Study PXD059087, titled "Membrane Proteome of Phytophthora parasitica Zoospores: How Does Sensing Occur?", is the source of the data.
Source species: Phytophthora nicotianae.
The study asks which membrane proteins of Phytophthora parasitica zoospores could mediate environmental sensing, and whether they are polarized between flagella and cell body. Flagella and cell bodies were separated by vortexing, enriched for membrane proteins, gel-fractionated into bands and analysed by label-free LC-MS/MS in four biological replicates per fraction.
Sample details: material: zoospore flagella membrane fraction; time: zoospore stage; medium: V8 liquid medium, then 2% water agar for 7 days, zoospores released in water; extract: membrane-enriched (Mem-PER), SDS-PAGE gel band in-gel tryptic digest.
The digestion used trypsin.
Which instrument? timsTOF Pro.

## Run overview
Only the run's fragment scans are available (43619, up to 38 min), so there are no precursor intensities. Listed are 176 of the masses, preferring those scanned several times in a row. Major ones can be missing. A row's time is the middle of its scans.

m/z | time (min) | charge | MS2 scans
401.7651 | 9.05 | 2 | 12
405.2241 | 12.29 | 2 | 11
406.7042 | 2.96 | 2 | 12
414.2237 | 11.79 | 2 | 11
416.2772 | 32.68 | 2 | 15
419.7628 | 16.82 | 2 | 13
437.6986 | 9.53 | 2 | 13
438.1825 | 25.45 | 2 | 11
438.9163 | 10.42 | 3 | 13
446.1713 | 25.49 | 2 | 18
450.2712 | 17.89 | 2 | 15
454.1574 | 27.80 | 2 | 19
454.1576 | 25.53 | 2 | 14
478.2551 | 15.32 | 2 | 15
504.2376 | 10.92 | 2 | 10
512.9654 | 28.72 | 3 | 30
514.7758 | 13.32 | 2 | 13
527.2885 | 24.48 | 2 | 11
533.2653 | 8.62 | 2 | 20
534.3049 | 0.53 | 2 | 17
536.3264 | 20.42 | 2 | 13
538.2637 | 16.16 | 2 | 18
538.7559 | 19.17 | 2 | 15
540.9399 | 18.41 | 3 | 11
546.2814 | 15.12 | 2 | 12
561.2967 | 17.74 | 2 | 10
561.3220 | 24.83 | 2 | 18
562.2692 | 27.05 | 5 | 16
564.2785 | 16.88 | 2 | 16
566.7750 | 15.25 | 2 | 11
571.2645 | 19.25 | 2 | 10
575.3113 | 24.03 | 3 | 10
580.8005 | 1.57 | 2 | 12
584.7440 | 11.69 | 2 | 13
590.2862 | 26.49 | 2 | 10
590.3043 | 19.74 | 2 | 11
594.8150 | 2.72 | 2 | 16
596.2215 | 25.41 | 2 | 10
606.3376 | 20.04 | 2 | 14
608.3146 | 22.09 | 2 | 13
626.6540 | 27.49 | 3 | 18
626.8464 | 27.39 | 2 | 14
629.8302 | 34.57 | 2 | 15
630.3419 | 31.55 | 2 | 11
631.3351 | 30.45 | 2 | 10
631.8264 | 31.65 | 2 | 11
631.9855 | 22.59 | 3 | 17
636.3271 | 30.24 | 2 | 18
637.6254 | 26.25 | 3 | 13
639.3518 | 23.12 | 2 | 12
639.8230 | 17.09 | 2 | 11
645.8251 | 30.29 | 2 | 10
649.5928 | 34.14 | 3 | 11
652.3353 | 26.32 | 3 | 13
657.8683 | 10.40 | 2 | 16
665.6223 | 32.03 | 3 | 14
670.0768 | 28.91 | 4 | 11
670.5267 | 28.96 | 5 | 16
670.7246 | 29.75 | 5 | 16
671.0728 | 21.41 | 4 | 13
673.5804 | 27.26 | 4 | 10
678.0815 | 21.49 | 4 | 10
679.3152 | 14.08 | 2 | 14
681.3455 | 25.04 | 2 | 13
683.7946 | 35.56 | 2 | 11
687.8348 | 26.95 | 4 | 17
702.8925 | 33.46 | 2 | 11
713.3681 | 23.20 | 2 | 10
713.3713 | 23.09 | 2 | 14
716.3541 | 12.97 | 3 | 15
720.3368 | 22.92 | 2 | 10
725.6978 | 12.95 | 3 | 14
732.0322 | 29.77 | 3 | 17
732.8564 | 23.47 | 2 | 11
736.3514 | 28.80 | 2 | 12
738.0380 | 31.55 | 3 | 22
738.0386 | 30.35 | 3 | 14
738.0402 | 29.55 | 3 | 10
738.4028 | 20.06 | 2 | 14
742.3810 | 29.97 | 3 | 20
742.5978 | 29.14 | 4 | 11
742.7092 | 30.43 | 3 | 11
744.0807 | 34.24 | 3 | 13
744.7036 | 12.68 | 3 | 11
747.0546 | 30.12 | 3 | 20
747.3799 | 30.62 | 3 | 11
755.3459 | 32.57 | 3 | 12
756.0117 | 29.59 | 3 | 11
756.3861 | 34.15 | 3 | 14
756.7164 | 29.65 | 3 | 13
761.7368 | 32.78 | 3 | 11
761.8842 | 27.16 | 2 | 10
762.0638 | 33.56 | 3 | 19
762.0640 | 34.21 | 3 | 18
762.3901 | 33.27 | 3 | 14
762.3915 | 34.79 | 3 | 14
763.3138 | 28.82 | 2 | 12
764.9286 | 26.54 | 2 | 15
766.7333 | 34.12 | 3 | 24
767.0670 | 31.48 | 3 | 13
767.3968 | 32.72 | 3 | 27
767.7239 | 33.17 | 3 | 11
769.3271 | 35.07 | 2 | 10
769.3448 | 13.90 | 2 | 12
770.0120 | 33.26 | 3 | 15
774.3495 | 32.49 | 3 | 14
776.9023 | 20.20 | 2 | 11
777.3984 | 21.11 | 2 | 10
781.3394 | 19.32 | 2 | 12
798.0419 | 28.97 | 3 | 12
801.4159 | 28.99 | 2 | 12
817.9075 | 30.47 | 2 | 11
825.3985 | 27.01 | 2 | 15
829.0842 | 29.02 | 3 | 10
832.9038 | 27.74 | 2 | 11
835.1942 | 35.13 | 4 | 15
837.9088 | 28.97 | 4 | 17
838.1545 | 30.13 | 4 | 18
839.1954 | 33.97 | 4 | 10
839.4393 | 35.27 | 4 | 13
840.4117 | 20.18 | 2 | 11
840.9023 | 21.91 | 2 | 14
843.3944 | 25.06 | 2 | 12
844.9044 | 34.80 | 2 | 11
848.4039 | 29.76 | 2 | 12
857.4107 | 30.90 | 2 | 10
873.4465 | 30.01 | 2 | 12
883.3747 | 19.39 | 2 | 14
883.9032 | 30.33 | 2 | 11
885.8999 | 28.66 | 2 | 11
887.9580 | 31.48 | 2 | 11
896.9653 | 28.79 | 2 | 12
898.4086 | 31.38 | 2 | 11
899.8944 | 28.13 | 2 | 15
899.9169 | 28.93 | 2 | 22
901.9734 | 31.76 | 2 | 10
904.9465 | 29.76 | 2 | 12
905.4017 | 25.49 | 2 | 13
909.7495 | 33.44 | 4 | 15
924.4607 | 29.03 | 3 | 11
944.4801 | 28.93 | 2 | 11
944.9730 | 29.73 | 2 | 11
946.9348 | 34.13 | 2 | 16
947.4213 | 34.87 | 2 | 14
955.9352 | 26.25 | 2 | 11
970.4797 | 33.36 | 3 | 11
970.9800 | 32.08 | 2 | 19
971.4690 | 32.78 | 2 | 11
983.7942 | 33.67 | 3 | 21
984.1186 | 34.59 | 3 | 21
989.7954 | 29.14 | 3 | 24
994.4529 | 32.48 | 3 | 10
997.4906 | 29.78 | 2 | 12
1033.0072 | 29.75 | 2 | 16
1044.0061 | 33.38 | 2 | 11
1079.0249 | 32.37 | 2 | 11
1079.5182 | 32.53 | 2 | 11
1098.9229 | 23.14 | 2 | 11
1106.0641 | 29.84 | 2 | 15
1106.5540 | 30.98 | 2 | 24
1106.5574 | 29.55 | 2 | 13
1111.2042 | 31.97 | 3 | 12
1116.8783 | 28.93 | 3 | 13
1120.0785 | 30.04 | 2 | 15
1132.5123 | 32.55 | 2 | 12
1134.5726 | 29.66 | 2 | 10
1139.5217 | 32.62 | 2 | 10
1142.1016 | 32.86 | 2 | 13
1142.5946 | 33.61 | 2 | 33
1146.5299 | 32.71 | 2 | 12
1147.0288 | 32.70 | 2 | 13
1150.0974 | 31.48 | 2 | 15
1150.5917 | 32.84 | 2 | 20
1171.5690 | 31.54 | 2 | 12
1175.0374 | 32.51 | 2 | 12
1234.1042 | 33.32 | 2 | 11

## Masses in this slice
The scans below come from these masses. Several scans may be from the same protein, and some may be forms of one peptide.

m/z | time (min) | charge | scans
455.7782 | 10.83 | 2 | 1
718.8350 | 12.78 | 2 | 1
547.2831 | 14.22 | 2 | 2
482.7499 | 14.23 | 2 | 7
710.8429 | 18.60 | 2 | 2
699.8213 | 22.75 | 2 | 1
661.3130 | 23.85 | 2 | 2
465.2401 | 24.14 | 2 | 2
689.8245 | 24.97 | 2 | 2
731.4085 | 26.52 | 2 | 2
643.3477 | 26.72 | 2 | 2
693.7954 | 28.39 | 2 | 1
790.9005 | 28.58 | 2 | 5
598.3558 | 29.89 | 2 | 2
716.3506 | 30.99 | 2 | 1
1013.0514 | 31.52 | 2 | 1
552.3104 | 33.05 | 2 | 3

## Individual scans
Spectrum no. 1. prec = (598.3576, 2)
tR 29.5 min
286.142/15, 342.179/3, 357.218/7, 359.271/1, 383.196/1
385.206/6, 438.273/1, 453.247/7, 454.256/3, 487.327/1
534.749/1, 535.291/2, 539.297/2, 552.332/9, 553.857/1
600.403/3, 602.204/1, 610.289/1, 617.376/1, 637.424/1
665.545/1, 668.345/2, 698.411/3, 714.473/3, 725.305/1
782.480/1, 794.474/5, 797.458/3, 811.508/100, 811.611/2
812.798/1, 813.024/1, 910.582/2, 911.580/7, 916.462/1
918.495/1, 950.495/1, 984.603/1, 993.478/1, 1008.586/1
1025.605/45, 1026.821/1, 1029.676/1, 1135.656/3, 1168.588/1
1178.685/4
Peak labels: y3 359.27, y4 487.33, y5 600.40, y7 811.51, y8 910.58, y9 1025.61, b3 286.14, b4 385.21, y7-NH3 794.47, y9-NH3 1008.59, b9-H2O 918.50, a4 357.22, int. PNLQ 453.25
Proposed peptide: AVDVPNLQVIK (prob. 99%)

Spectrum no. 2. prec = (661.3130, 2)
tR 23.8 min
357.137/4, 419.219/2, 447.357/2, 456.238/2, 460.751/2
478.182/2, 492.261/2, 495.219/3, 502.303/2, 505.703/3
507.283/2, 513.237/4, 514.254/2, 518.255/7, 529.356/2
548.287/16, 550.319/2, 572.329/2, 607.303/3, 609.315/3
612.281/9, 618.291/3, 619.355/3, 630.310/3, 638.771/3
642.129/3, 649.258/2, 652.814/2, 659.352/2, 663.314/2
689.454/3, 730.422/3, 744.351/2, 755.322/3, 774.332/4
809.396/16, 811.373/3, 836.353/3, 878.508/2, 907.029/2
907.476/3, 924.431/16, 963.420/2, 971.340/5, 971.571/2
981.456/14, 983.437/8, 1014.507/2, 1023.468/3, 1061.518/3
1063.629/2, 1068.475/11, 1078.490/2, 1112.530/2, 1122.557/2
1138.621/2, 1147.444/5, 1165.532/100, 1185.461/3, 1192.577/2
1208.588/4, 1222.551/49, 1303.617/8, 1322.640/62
Peak labels: y4 548.29, y6 809.40, y7 924.43, y8 981.46, y9 1068.48, y10 1165.53, y11 1222.55, b6 513.24, b8 774.33, y8-H2O 963.42, b6-H2O 495.22
Proposed peptide: VGPSGDFNPEFR (prob. 99%)

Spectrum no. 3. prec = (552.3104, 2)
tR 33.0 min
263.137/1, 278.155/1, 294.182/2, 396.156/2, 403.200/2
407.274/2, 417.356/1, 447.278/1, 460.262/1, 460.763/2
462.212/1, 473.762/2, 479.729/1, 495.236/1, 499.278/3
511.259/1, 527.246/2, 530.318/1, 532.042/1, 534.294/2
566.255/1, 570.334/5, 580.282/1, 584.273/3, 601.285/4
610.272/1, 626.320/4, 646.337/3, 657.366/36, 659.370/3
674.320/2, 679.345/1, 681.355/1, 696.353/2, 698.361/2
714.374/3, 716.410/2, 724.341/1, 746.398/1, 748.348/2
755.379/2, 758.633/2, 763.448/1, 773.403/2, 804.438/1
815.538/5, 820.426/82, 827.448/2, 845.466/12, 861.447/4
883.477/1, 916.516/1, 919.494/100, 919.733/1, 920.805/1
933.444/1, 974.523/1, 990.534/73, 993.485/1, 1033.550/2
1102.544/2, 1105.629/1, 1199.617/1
Peak labels: y2 294.18, y4 570.33, y5 657.37, y6 820.43, y7 919.49, y8 990.53, b5 534.29, b6-H2O 679.35, int. SYLF 511.26
Proposed peptide: IAVYSYLFK (prob. 99%)

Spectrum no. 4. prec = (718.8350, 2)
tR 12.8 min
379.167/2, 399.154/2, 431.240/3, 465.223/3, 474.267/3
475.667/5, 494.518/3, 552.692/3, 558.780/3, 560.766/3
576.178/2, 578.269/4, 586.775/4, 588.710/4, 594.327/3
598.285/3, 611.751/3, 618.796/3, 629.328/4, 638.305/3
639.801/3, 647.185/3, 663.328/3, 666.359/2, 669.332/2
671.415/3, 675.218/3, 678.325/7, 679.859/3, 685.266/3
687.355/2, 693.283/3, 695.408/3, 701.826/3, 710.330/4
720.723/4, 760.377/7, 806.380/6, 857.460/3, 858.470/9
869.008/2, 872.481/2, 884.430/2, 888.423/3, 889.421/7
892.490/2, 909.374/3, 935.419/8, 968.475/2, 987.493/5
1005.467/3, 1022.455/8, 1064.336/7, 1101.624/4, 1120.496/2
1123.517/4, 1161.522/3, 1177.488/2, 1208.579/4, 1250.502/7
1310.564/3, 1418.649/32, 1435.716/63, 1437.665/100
Peak labels: y4 431.24, y5 578.27, y7 806.38, y8 935.42, y9 1022.46, y10 1123.52, b10 1120.50, precursor-NH3++ 710.33
Proposed peptide: LEATSEEVM(ox)NAAR (prob. 90%)

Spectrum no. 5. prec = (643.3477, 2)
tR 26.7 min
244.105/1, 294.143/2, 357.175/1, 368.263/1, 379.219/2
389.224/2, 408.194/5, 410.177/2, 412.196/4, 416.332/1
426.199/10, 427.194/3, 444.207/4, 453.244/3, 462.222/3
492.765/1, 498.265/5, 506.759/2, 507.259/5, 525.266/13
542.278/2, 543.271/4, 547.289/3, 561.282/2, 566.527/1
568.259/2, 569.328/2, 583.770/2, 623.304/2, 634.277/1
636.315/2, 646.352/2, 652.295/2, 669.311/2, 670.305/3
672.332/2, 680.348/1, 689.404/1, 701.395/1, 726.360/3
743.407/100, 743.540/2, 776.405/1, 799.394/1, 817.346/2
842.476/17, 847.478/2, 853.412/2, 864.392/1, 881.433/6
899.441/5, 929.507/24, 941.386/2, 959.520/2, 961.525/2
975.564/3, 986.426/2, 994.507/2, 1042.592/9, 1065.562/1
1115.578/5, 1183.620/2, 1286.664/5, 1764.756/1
Peak labels: y5 547.29, y6 646.35, y7 743.41, y8 842.48, y9 929.51, y10 1042.59, b3 357.18, b4 444.21, b5 543.27, b4-H2O 426.20, b5-H2O 525.27, b6-NH3 623.30
Proposed peptide: ENLSVPVDSLGR (prob. 99%)

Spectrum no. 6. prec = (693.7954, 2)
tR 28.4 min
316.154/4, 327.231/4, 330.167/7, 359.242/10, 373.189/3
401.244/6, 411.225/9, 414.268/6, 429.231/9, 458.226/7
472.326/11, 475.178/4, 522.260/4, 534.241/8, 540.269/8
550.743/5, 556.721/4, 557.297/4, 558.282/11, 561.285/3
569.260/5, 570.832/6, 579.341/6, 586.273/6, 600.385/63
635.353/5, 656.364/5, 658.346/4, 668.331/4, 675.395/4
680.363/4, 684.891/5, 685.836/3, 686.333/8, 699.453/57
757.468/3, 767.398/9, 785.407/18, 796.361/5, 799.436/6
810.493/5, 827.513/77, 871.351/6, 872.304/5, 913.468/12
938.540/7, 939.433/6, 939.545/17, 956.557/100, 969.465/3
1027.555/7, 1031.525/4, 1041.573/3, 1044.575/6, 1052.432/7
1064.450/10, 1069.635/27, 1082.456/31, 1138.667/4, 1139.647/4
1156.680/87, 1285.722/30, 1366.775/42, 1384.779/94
Peak labels: none made
Proposed peptide: no confident match
Seems to contain ions of: VESLEQVQIIAR (2+), giving y3 359.24, b4 429.23, y4 472.33, y5 600.39, b6 686.33, y6 699.45, b7 785.41, y7 827.51, b8 913.47, y8 956.56, y9 1069.64

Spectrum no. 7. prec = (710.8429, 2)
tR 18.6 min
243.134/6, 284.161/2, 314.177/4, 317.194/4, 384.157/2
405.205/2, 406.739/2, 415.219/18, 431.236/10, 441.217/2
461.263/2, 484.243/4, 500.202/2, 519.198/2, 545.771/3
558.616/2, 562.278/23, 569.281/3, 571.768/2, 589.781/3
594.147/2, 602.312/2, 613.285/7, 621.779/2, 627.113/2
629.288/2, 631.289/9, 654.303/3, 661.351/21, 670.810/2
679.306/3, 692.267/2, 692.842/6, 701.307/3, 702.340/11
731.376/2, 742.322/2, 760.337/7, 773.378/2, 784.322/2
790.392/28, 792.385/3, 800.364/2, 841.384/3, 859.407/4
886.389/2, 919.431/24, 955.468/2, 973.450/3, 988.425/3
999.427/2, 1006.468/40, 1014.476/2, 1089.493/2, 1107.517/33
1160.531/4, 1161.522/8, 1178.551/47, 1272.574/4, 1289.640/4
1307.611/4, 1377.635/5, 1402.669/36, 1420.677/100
Compared with scan 4, the neutral mass is about 15.98 Da lighter. Shared peaks include scan 4's y4. Shifted by that mass: that scan's y5 to 562.28, y7 to 790.39, y8 to 919.43, y9 to 1006.47, y10 to 1107.52.
Peak labels: y3 317.19, y4 431.24, y5 562.28, y6 661.35, y7 790.39, y8 919.43, y9 1006.47, y10 1107.52, y11 1178.55, y11++ 589.78, y12 1307.61, y12++ 654.30, b2 243.13, b3 314.18, b4 415.22, b6 631.29, b7 760.34, b8 859.41, y10-H2O 1089.49, y11-H2O 1160.53, y11-NH3 1161.52, b5-H2O 484.24, b6-H2O 613.29, b7-H2O 742.32, b8-H2O 841.38, precursor-NH3++ 702.34, precursor 1420.68
Proposed peptide: LEATSEEVMNAAR (prob. 99%)

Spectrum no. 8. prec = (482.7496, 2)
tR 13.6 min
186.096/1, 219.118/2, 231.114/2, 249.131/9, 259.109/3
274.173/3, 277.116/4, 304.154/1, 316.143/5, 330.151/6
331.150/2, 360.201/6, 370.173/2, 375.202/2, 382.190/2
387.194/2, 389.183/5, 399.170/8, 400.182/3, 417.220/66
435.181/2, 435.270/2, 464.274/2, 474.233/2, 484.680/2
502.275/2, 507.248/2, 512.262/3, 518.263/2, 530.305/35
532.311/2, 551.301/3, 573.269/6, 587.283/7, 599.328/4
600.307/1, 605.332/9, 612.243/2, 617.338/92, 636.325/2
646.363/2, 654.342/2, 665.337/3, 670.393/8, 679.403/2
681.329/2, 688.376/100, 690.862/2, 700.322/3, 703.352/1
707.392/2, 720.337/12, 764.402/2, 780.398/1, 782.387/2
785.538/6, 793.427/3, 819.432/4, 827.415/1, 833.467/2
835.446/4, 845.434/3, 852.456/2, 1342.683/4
Peak labels: y3 360.20, y4 417.22, y5 530.31, y6 617.34, y7 688.38, y8 835.45, b2 277.12, b4 435.18, y6-H2O 599.33, y6-NH3 600.31, b2-H2O 259.11, b3-H2O 330.15, b6-H2O 587.28, precursor-NH3++ 474.23
Proposed peptide: EFASIGANR (prob. 99%)

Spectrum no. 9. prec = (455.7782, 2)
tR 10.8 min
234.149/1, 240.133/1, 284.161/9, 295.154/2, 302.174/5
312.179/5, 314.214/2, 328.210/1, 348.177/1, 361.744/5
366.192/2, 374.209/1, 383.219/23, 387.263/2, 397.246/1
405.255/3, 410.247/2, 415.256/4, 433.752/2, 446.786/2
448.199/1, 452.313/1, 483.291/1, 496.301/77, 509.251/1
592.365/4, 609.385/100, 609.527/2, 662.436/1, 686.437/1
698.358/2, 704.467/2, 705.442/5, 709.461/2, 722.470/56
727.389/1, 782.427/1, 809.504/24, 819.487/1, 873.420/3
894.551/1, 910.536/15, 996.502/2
Peak labels: y2 312.18, y3 383.22, y4 496.30, y5 609.39, y6 722.47, y7 809.50, y7++ 405.26, b3 302.17, b4 415.26, y2-NH3 295.15, y3-NH3 366.19, y5-NH3 592.37, y6-NH3 705.44, b3-H2O 284.16, b4-H2O 397.25, a4 387.26
Proposed peptide: TSLIIAHR (prob. 99%)

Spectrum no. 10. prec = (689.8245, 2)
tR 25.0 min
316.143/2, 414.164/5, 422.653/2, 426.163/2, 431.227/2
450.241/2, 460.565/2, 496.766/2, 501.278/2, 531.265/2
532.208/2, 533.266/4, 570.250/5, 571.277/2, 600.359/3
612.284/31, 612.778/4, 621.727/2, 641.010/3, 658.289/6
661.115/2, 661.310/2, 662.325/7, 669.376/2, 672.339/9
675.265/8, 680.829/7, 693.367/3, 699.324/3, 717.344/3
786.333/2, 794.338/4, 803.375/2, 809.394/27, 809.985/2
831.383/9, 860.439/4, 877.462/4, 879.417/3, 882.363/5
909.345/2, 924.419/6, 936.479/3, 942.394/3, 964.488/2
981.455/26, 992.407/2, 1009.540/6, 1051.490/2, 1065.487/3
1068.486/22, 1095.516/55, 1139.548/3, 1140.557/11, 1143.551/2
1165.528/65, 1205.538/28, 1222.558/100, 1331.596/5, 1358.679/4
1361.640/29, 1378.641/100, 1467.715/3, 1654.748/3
Relative to scan 2, the neutral mass is about 57.02 Da heavier. Recurring here: scan 2's y6, y7, y8, y9, y10 and y11. Shifted by that mass: scan 2's b6 to 570.25 (b7 here).
Peak labels: y5 662.33, y6 809.39, y7 924.42, y8 981.46, y9 1068.49, y10 1165.53, y11 1222.56, y12++ 661.31, b7 570.25, y4-NH3 531.27, y11-NH3 1205.54, precursor-H2O++ 680.83, precursor 1378.64
Proposed peptide: GVGPSGDFNPEFR (prob. 99%)

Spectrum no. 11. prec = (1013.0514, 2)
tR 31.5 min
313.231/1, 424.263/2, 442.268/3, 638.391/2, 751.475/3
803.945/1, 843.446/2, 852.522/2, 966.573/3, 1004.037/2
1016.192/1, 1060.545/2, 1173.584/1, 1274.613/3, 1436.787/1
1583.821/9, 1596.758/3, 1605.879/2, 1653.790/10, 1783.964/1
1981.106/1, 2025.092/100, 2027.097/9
Peak labels: y11 1173.58, y12 1274.61, y15 1583.82, y17 1783.96, b5 442.27, b7 638.39, b8 751.48, b9 852.52, b10 966.57, b5-H2O 424.26, precursor-H2O++ 1004.04, precursor 2025.09
Proposed peptide: LGAVTPVITNPDENLSLSGK (prob. 90%)

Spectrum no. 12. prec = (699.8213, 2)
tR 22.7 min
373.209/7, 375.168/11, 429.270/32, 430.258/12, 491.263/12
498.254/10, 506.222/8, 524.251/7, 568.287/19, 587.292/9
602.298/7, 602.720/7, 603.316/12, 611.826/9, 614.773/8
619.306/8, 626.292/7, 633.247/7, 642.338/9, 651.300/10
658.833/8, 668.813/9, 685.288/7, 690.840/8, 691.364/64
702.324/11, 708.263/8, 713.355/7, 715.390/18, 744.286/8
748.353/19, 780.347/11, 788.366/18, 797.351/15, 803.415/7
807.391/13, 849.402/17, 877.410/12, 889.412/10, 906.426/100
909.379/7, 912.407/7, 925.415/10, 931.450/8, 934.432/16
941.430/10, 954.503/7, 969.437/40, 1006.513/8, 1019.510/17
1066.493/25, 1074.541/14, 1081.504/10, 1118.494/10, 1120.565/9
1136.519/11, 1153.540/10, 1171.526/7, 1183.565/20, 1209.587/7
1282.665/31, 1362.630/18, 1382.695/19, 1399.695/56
Peak labels: y4 506.22, y5 619.31, y6 748.35, y7 849.40, y8 906.43, y9 1019.51, b6 651.30, b7 780.35, y11-H2O++ 626.29
Proposed peptide: ESYLGTELEDSR (prob. 99%)

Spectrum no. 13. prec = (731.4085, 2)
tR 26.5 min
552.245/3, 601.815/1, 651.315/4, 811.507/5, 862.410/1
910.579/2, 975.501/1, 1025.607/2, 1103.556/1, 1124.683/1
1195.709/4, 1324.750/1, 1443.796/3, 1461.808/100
Compared with scan 1, this peptide measures about 266.10 Da heavier. Recurring here: that scan's y7, y8 and y9. Shifted by that mass: that scan's b3 to 552.25 (b5 here), b4 to 651.32 (b6 here).
Peak labels: y7 811.51, y8 910.58, y9 1025.61, y10 1124.68, y11 1195.71, y12 1324.75, b5 552.25, b6 651.32, b8 862.41, b9 975.50, b10 1103.56, b11++ 601.82, precursor 1461.81
Proposed peptide: HEAVDVPNLQVIK (prob. 99%)

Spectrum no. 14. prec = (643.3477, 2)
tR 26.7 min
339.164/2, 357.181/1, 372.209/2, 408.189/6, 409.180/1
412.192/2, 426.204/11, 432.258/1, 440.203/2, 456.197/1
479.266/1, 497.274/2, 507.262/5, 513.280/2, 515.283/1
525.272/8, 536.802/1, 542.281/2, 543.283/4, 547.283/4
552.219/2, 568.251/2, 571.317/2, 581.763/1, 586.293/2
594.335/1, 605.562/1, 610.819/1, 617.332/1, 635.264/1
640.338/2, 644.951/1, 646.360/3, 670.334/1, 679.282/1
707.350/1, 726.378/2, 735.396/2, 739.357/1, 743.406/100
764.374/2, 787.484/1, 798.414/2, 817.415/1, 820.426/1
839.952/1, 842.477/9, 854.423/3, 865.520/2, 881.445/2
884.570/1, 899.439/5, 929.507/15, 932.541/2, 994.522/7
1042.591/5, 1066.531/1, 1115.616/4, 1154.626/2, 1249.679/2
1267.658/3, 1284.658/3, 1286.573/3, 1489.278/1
Same precursor as scan 5 and at about the same time. Shared peaks include scan 5's b3, b5, y5, y6, y7, y8, y9 and y10.
Peak labels: y4 432.26, y5 547.28, y6 646.36, y7 743.41, y7++ 372.21, y8 842.48, y9 929.51, y10 1042.59, b3 357.18, b5 543.28, b6 640.34, b8 854.42, y7-NH3 726.38, y10-NH3++ 513.28, b3-H2O 339.16, b4-H2O 426.20, b5-H2O 525.27, a5 515.28
Proposed peptide: ENLSVPVDSLGR (prob. 99%)

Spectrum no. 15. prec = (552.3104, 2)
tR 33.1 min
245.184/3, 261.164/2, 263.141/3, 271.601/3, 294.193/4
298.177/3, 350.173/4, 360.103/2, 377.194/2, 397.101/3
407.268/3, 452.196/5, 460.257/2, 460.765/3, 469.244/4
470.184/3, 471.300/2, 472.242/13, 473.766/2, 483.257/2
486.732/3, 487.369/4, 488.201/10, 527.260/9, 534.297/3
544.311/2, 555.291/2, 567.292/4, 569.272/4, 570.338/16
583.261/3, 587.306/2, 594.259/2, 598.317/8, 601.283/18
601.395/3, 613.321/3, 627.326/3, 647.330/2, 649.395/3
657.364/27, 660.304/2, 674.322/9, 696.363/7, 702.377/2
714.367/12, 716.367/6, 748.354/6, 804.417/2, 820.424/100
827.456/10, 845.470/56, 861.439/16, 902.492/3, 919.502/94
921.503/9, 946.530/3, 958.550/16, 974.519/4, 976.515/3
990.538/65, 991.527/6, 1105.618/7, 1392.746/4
Same precursor as scan 3 and at about the same time. The peaks in common include scan 3's b5, y4, y5, y6, y7 and y8.
Peak labels: y3 407.27, y4 570.34, y5 657.36, y6 820.42, y7 919.50, y7++ 460.26, y8 990.54, b5 534.30, int. LF 261.16, int. VY 263.14, int. VYS 350.17
Proposed peptide: IAVYSYLFK (prob. 99%)

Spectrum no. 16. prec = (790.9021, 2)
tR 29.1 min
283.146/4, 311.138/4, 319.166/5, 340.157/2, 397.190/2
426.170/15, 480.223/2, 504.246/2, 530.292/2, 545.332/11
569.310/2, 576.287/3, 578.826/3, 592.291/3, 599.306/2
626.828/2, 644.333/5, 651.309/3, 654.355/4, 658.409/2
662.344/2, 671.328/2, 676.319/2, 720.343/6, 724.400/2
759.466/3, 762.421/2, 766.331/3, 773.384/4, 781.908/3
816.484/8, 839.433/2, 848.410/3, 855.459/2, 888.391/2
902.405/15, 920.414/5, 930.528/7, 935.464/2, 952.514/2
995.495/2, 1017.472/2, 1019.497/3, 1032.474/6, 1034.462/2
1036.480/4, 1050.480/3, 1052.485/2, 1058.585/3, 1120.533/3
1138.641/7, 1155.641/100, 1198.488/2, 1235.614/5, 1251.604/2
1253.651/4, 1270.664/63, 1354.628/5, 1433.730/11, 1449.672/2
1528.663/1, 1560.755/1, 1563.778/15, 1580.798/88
Peak labels: y3 319.17, y5 545.33, y6 658.41, y7 759.47, y8 816.48, y9 930.53, y10 1058.59, y11 1155.64, y12 1270.66, y13 1433.73, b2 311.14, b3 426.17, b9 1036.48, y11-H2O++ 569.31, y12-NH3 1253.65, y12-H2O++ 626.83, a2 283.15, precursor-H2O++ 781.91, precursor 1580.80
Proposed peptide: FYDPQNGTILIDGK (prob. 99%)

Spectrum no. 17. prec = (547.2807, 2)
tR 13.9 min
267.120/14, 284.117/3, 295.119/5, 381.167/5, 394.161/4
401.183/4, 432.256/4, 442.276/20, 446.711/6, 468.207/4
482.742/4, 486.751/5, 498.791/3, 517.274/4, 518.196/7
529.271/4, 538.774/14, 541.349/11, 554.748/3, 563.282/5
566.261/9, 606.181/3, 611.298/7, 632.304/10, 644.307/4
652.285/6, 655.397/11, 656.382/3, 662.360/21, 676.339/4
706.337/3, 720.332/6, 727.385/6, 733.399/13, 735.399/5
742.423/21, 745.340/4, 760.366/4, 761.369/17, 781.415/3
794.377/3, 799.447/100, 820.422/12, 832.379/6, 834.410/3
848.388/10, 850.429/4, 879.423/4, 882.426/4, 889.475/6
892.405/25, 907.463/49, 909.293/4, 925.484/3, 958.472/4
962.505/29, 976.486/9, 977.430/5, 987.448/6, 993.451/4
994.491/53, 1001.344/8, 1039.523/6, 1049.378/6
Peak labels: y4 442.28, y5 541.35, y6 655.40, y7 742.42, y8 799.45, y9 962.51, b6 652.29, b8 848.39, a2 267.12, precursor-NH3++ 538.77
Proposed peptide: MYGSNVPVAR (prob. 99%)

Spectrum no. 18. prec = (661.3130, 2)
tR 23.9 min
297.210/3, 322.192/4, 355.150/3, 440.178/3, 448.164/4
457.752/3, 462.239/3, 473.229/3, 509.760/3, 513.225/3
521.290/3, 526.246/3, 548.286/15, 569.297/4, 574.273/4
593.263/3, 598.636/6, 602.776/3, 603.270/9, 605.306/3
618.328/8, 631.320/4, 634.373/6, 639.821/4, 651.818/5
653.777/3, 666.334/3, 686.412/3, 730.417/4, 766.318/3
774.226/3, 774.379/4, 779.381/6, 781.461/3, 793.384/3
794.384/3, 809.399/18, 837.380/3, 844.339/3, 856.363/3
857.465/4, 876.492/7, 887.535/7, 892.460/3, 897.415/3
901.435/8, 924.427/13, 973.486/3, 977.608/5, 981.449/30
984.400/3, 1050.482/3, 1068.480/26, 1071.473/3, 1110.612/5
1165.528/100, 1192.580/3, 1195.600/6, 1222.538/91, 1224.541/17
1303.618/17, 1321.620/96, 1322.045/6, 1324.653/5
Same precursor as scan 2 and at about the same time. Shared peaks include that scan's y4, y6, y7, y8, y9 and y10.
Peak labels: y2 322.19, y4 548.29, y6 809.40, y7 924.43, y8 981.45, y9 1068.48, y10 1165.53, y11-H2O++ 602.78, y11-NH3++ 603.27, precursor 1321.62
Proposed peptide: VGPSGDFNPEFR (prob. 99%)

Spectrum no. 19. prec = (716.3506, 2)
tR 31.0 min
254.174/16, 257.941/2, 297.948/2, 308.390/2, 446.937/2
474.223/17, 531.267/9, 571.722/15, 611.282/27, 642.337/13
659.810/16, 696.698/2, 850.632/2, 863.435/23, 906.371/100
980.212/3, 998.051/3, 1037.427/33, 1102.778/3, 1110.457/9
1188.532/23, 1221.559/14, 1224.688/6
Peak labels: y4 474.22, y9 1037.43, y11 1221.56, y11++ 611.28, y12++ 659.81, b11 1188.53
Proposed peptide: LPLAMDSVMDDPK (prob. 99%)

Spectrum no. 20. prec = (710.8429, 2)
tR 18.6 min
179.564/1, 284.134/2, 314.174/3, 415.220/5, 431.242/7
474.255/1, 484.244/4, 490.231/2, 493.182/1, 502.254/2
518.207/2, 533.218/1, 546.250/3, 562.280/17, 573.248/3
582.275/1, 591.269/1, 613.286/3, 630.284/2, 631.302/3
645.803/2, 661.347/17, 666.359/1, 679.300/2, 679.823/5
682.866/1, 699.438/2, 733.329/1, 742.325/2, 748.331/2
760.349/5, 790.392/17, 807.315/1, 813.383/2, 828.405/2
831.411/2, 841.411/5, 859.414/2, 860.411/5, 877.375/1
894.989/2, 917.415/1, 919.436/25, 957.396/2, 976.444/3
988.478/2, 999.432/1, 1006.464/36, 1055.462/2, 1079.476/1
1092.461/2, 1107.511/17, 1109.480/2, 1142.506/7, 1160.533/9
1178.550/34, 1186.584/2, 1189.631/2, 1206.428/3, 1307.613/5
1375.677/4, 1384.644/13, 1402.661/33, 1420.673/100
Same precursor as scan 7 and at about the same time. Recurring here: that scan's y5, y6, y7, y8, y9, y10, y11 and y12.
Peak labels: y4 431.24, y5 562.28, y6 661.35, y7 790.39, y8 919.44, y9 1006.46, y10 1107.51, y11 1178.55, y12 1307.61, b3 314.17, b4 415.22, b5 502.25, b6 631.30, b7 760.35, b8 859.41, y11-H2O 1160.53, b5-H2O 484.24, b6-H2O 613.29, b7-H2O 742.33, b8-H2O 841.41, a5 474.26, a8 831.41
Proposed peptide: LEATSEEVMNAAR (prob. 99%)

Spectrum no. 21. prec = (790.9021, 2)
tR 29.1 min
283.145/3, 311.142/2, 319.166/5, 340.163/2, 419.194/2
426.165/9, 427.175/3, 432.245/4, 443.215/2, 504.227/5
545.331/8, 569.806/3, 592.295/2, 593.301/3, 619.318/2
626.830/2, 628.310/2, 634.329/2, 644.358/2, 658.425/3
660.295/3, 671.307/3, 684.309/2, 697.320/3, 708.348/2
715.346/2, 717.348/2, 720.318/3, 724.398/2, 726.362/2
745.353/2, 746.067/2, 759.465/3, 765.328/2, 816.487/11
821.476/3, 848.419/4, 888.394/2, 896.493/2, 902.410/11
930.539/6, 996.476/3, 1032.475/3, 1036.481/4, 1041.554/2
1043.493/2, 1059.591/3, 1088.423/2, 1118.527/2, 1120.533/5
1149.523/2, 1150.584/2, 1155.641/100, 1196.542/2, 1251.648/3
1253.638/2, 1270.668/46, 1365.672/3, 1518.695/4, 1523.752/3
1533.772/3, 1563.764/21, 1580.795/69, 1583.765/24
Same precursor as scan 16 and at about the same time. Recurring here: that scan's y3, y5, y6, y7, y8, y9, y11 and y12.
Peak labels: y3 319.17, y4 432.25, y5 545.33, y6 658.43, y7 759.47, y8 816.49, y9 930.54, y11 1155.64, y12 1270.67, b2 311.14, b3 426.17, b6 765.33, b9 1036.48, y10-NH3 1041.55, y11-NH3++ 569.81, y12-NH3 1253.64, y12-H2O++ 626.83, y13-H2O++ 708.35, a2 283.15, precursor 1580.80, int. PQN 340.16
Proposed peptide: FYDPQNGTILIDGK (prob. 99%)

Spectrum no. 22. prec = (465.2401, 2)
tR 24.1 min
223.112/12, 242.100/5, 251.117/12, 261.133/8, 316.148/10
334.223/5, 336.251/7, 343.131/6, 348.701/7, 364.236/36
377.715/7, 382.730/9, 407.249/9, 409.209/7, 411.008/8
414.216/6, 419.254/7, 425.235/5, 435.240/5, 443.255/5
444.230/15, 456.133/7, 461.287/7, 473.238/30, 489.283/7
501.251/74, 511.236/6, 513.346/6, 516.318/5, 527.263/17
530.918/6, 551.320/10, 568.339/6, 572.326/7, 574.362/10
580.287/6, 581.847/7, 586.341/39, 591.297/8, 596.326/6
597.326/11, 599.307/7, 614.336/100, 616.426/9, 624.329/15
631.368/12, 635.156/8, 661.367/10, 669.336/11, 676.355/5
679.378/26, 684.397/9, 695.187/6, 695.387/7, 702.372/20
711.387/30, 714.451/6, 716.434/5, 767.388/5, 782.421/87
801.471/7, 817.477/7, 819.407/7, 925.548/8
Peak labels: y3 316.15, y6 679.38, b4 501.25, b5 614.34, b6 711.39, b7 782.42, y6-H2O 661.37, b5-H2O 596.33, a2 223.11, a5 586.34, int. LHL 364.24, int. YLH 414.22, int. LHLP 461.29
Proposed peptide: SYLHLPAE (prob. 95%)

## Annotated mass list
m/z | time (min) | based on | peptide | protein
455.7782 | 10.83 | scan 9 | TSLIIAHR | Iron-sulfur clusters transporter atm1, mitochondrial (W2G0B6)
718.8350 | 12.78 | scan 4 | LEATSEEVM(ox)NAAR | Iron-sulfur clusters transporter atm1, mitochondrial (W2G0B6)
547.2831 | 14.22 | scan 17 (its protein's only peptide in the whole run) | MYGSNVPVAR | Magnesium and cobalt transporter CorA (W2MA80) (rests on one peptide)
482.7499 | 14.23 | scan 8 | EFASIGANR | Iron-sulfur clusters transporter atm1, mitochondrial (W2G0B6)
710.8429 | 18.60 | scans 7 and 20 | LEATSEEVMNAAR | Iron-sulfur clusters transporter atm1, mitochondrial (W2G0B6)
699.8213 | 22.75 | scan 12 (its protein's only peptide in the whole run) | ESYLGTELEDSR | FYVE-type domain-containing protein (W2KHM5) (rests on one peptide)
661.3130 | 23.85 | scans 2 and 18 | VGPSGDFNPEFR | 40S ribosomal protein S10 (W2J6A8)
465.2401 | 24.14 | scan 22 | SYLHLPAE | 40S ribosomal protein S10 (W2J6A8)
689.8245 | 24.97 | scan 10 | GVGPSGDFNPEFR | 40S ribosomal protein S10 (W2J6A8)
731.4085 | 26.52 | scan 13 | HEAVDVPNLQVIK | 40S ribosomal protein S10 (W2J6A8)
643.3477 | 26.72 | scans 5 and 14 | ENLSVPVDSLGR | T-complex protein 1 subunit alpha (W2I1J7)
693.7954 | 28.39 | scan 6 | unlabelled | -
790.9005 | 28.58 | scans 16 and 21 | FYDPQNGTILIDGK | Iron-sulfur clusters transporter atm1, mitochondrial (W2G0B6)
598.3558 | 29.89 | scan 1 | AVDVPNLQVIK | 40S ribosomal protein S10 (W2J6A8)
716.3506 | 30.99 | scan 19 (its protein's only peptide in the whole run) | LPLAMDSVMDDPK | EGF-like domain-containing protein (W2KSY7) (rests on one peptide)
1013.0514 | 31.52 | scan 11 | LGAVTPVITNPDENLSLSGK | Iron-sulfur clusters transporter atm1, mitochondrial (W2G0B6)
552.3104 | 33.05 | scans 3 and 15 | IAVYSYLFK | 40S ribosomal protein S10 (W2J6A8)

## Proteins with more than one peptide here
- Scans 1, 2, 3, 10, 13, 15, 18 and 22: 6 peptides of 40S ribosomal protein S10 (AM587_10015912, W2J6A8). These scans cover residues 9-17, 32-44, 78-85 and 119-131 of its 144 residues.
- Scans 4, 7, 8, 9, 11, 16, 20 and 21: 5 peptides of Iron-sulfur clusters transporter atm1, mitochondrial (L915_17180, W2G0B6). These scans cover residues 417-436, 490-503, 540-552 and 619-635 of its 697 residues.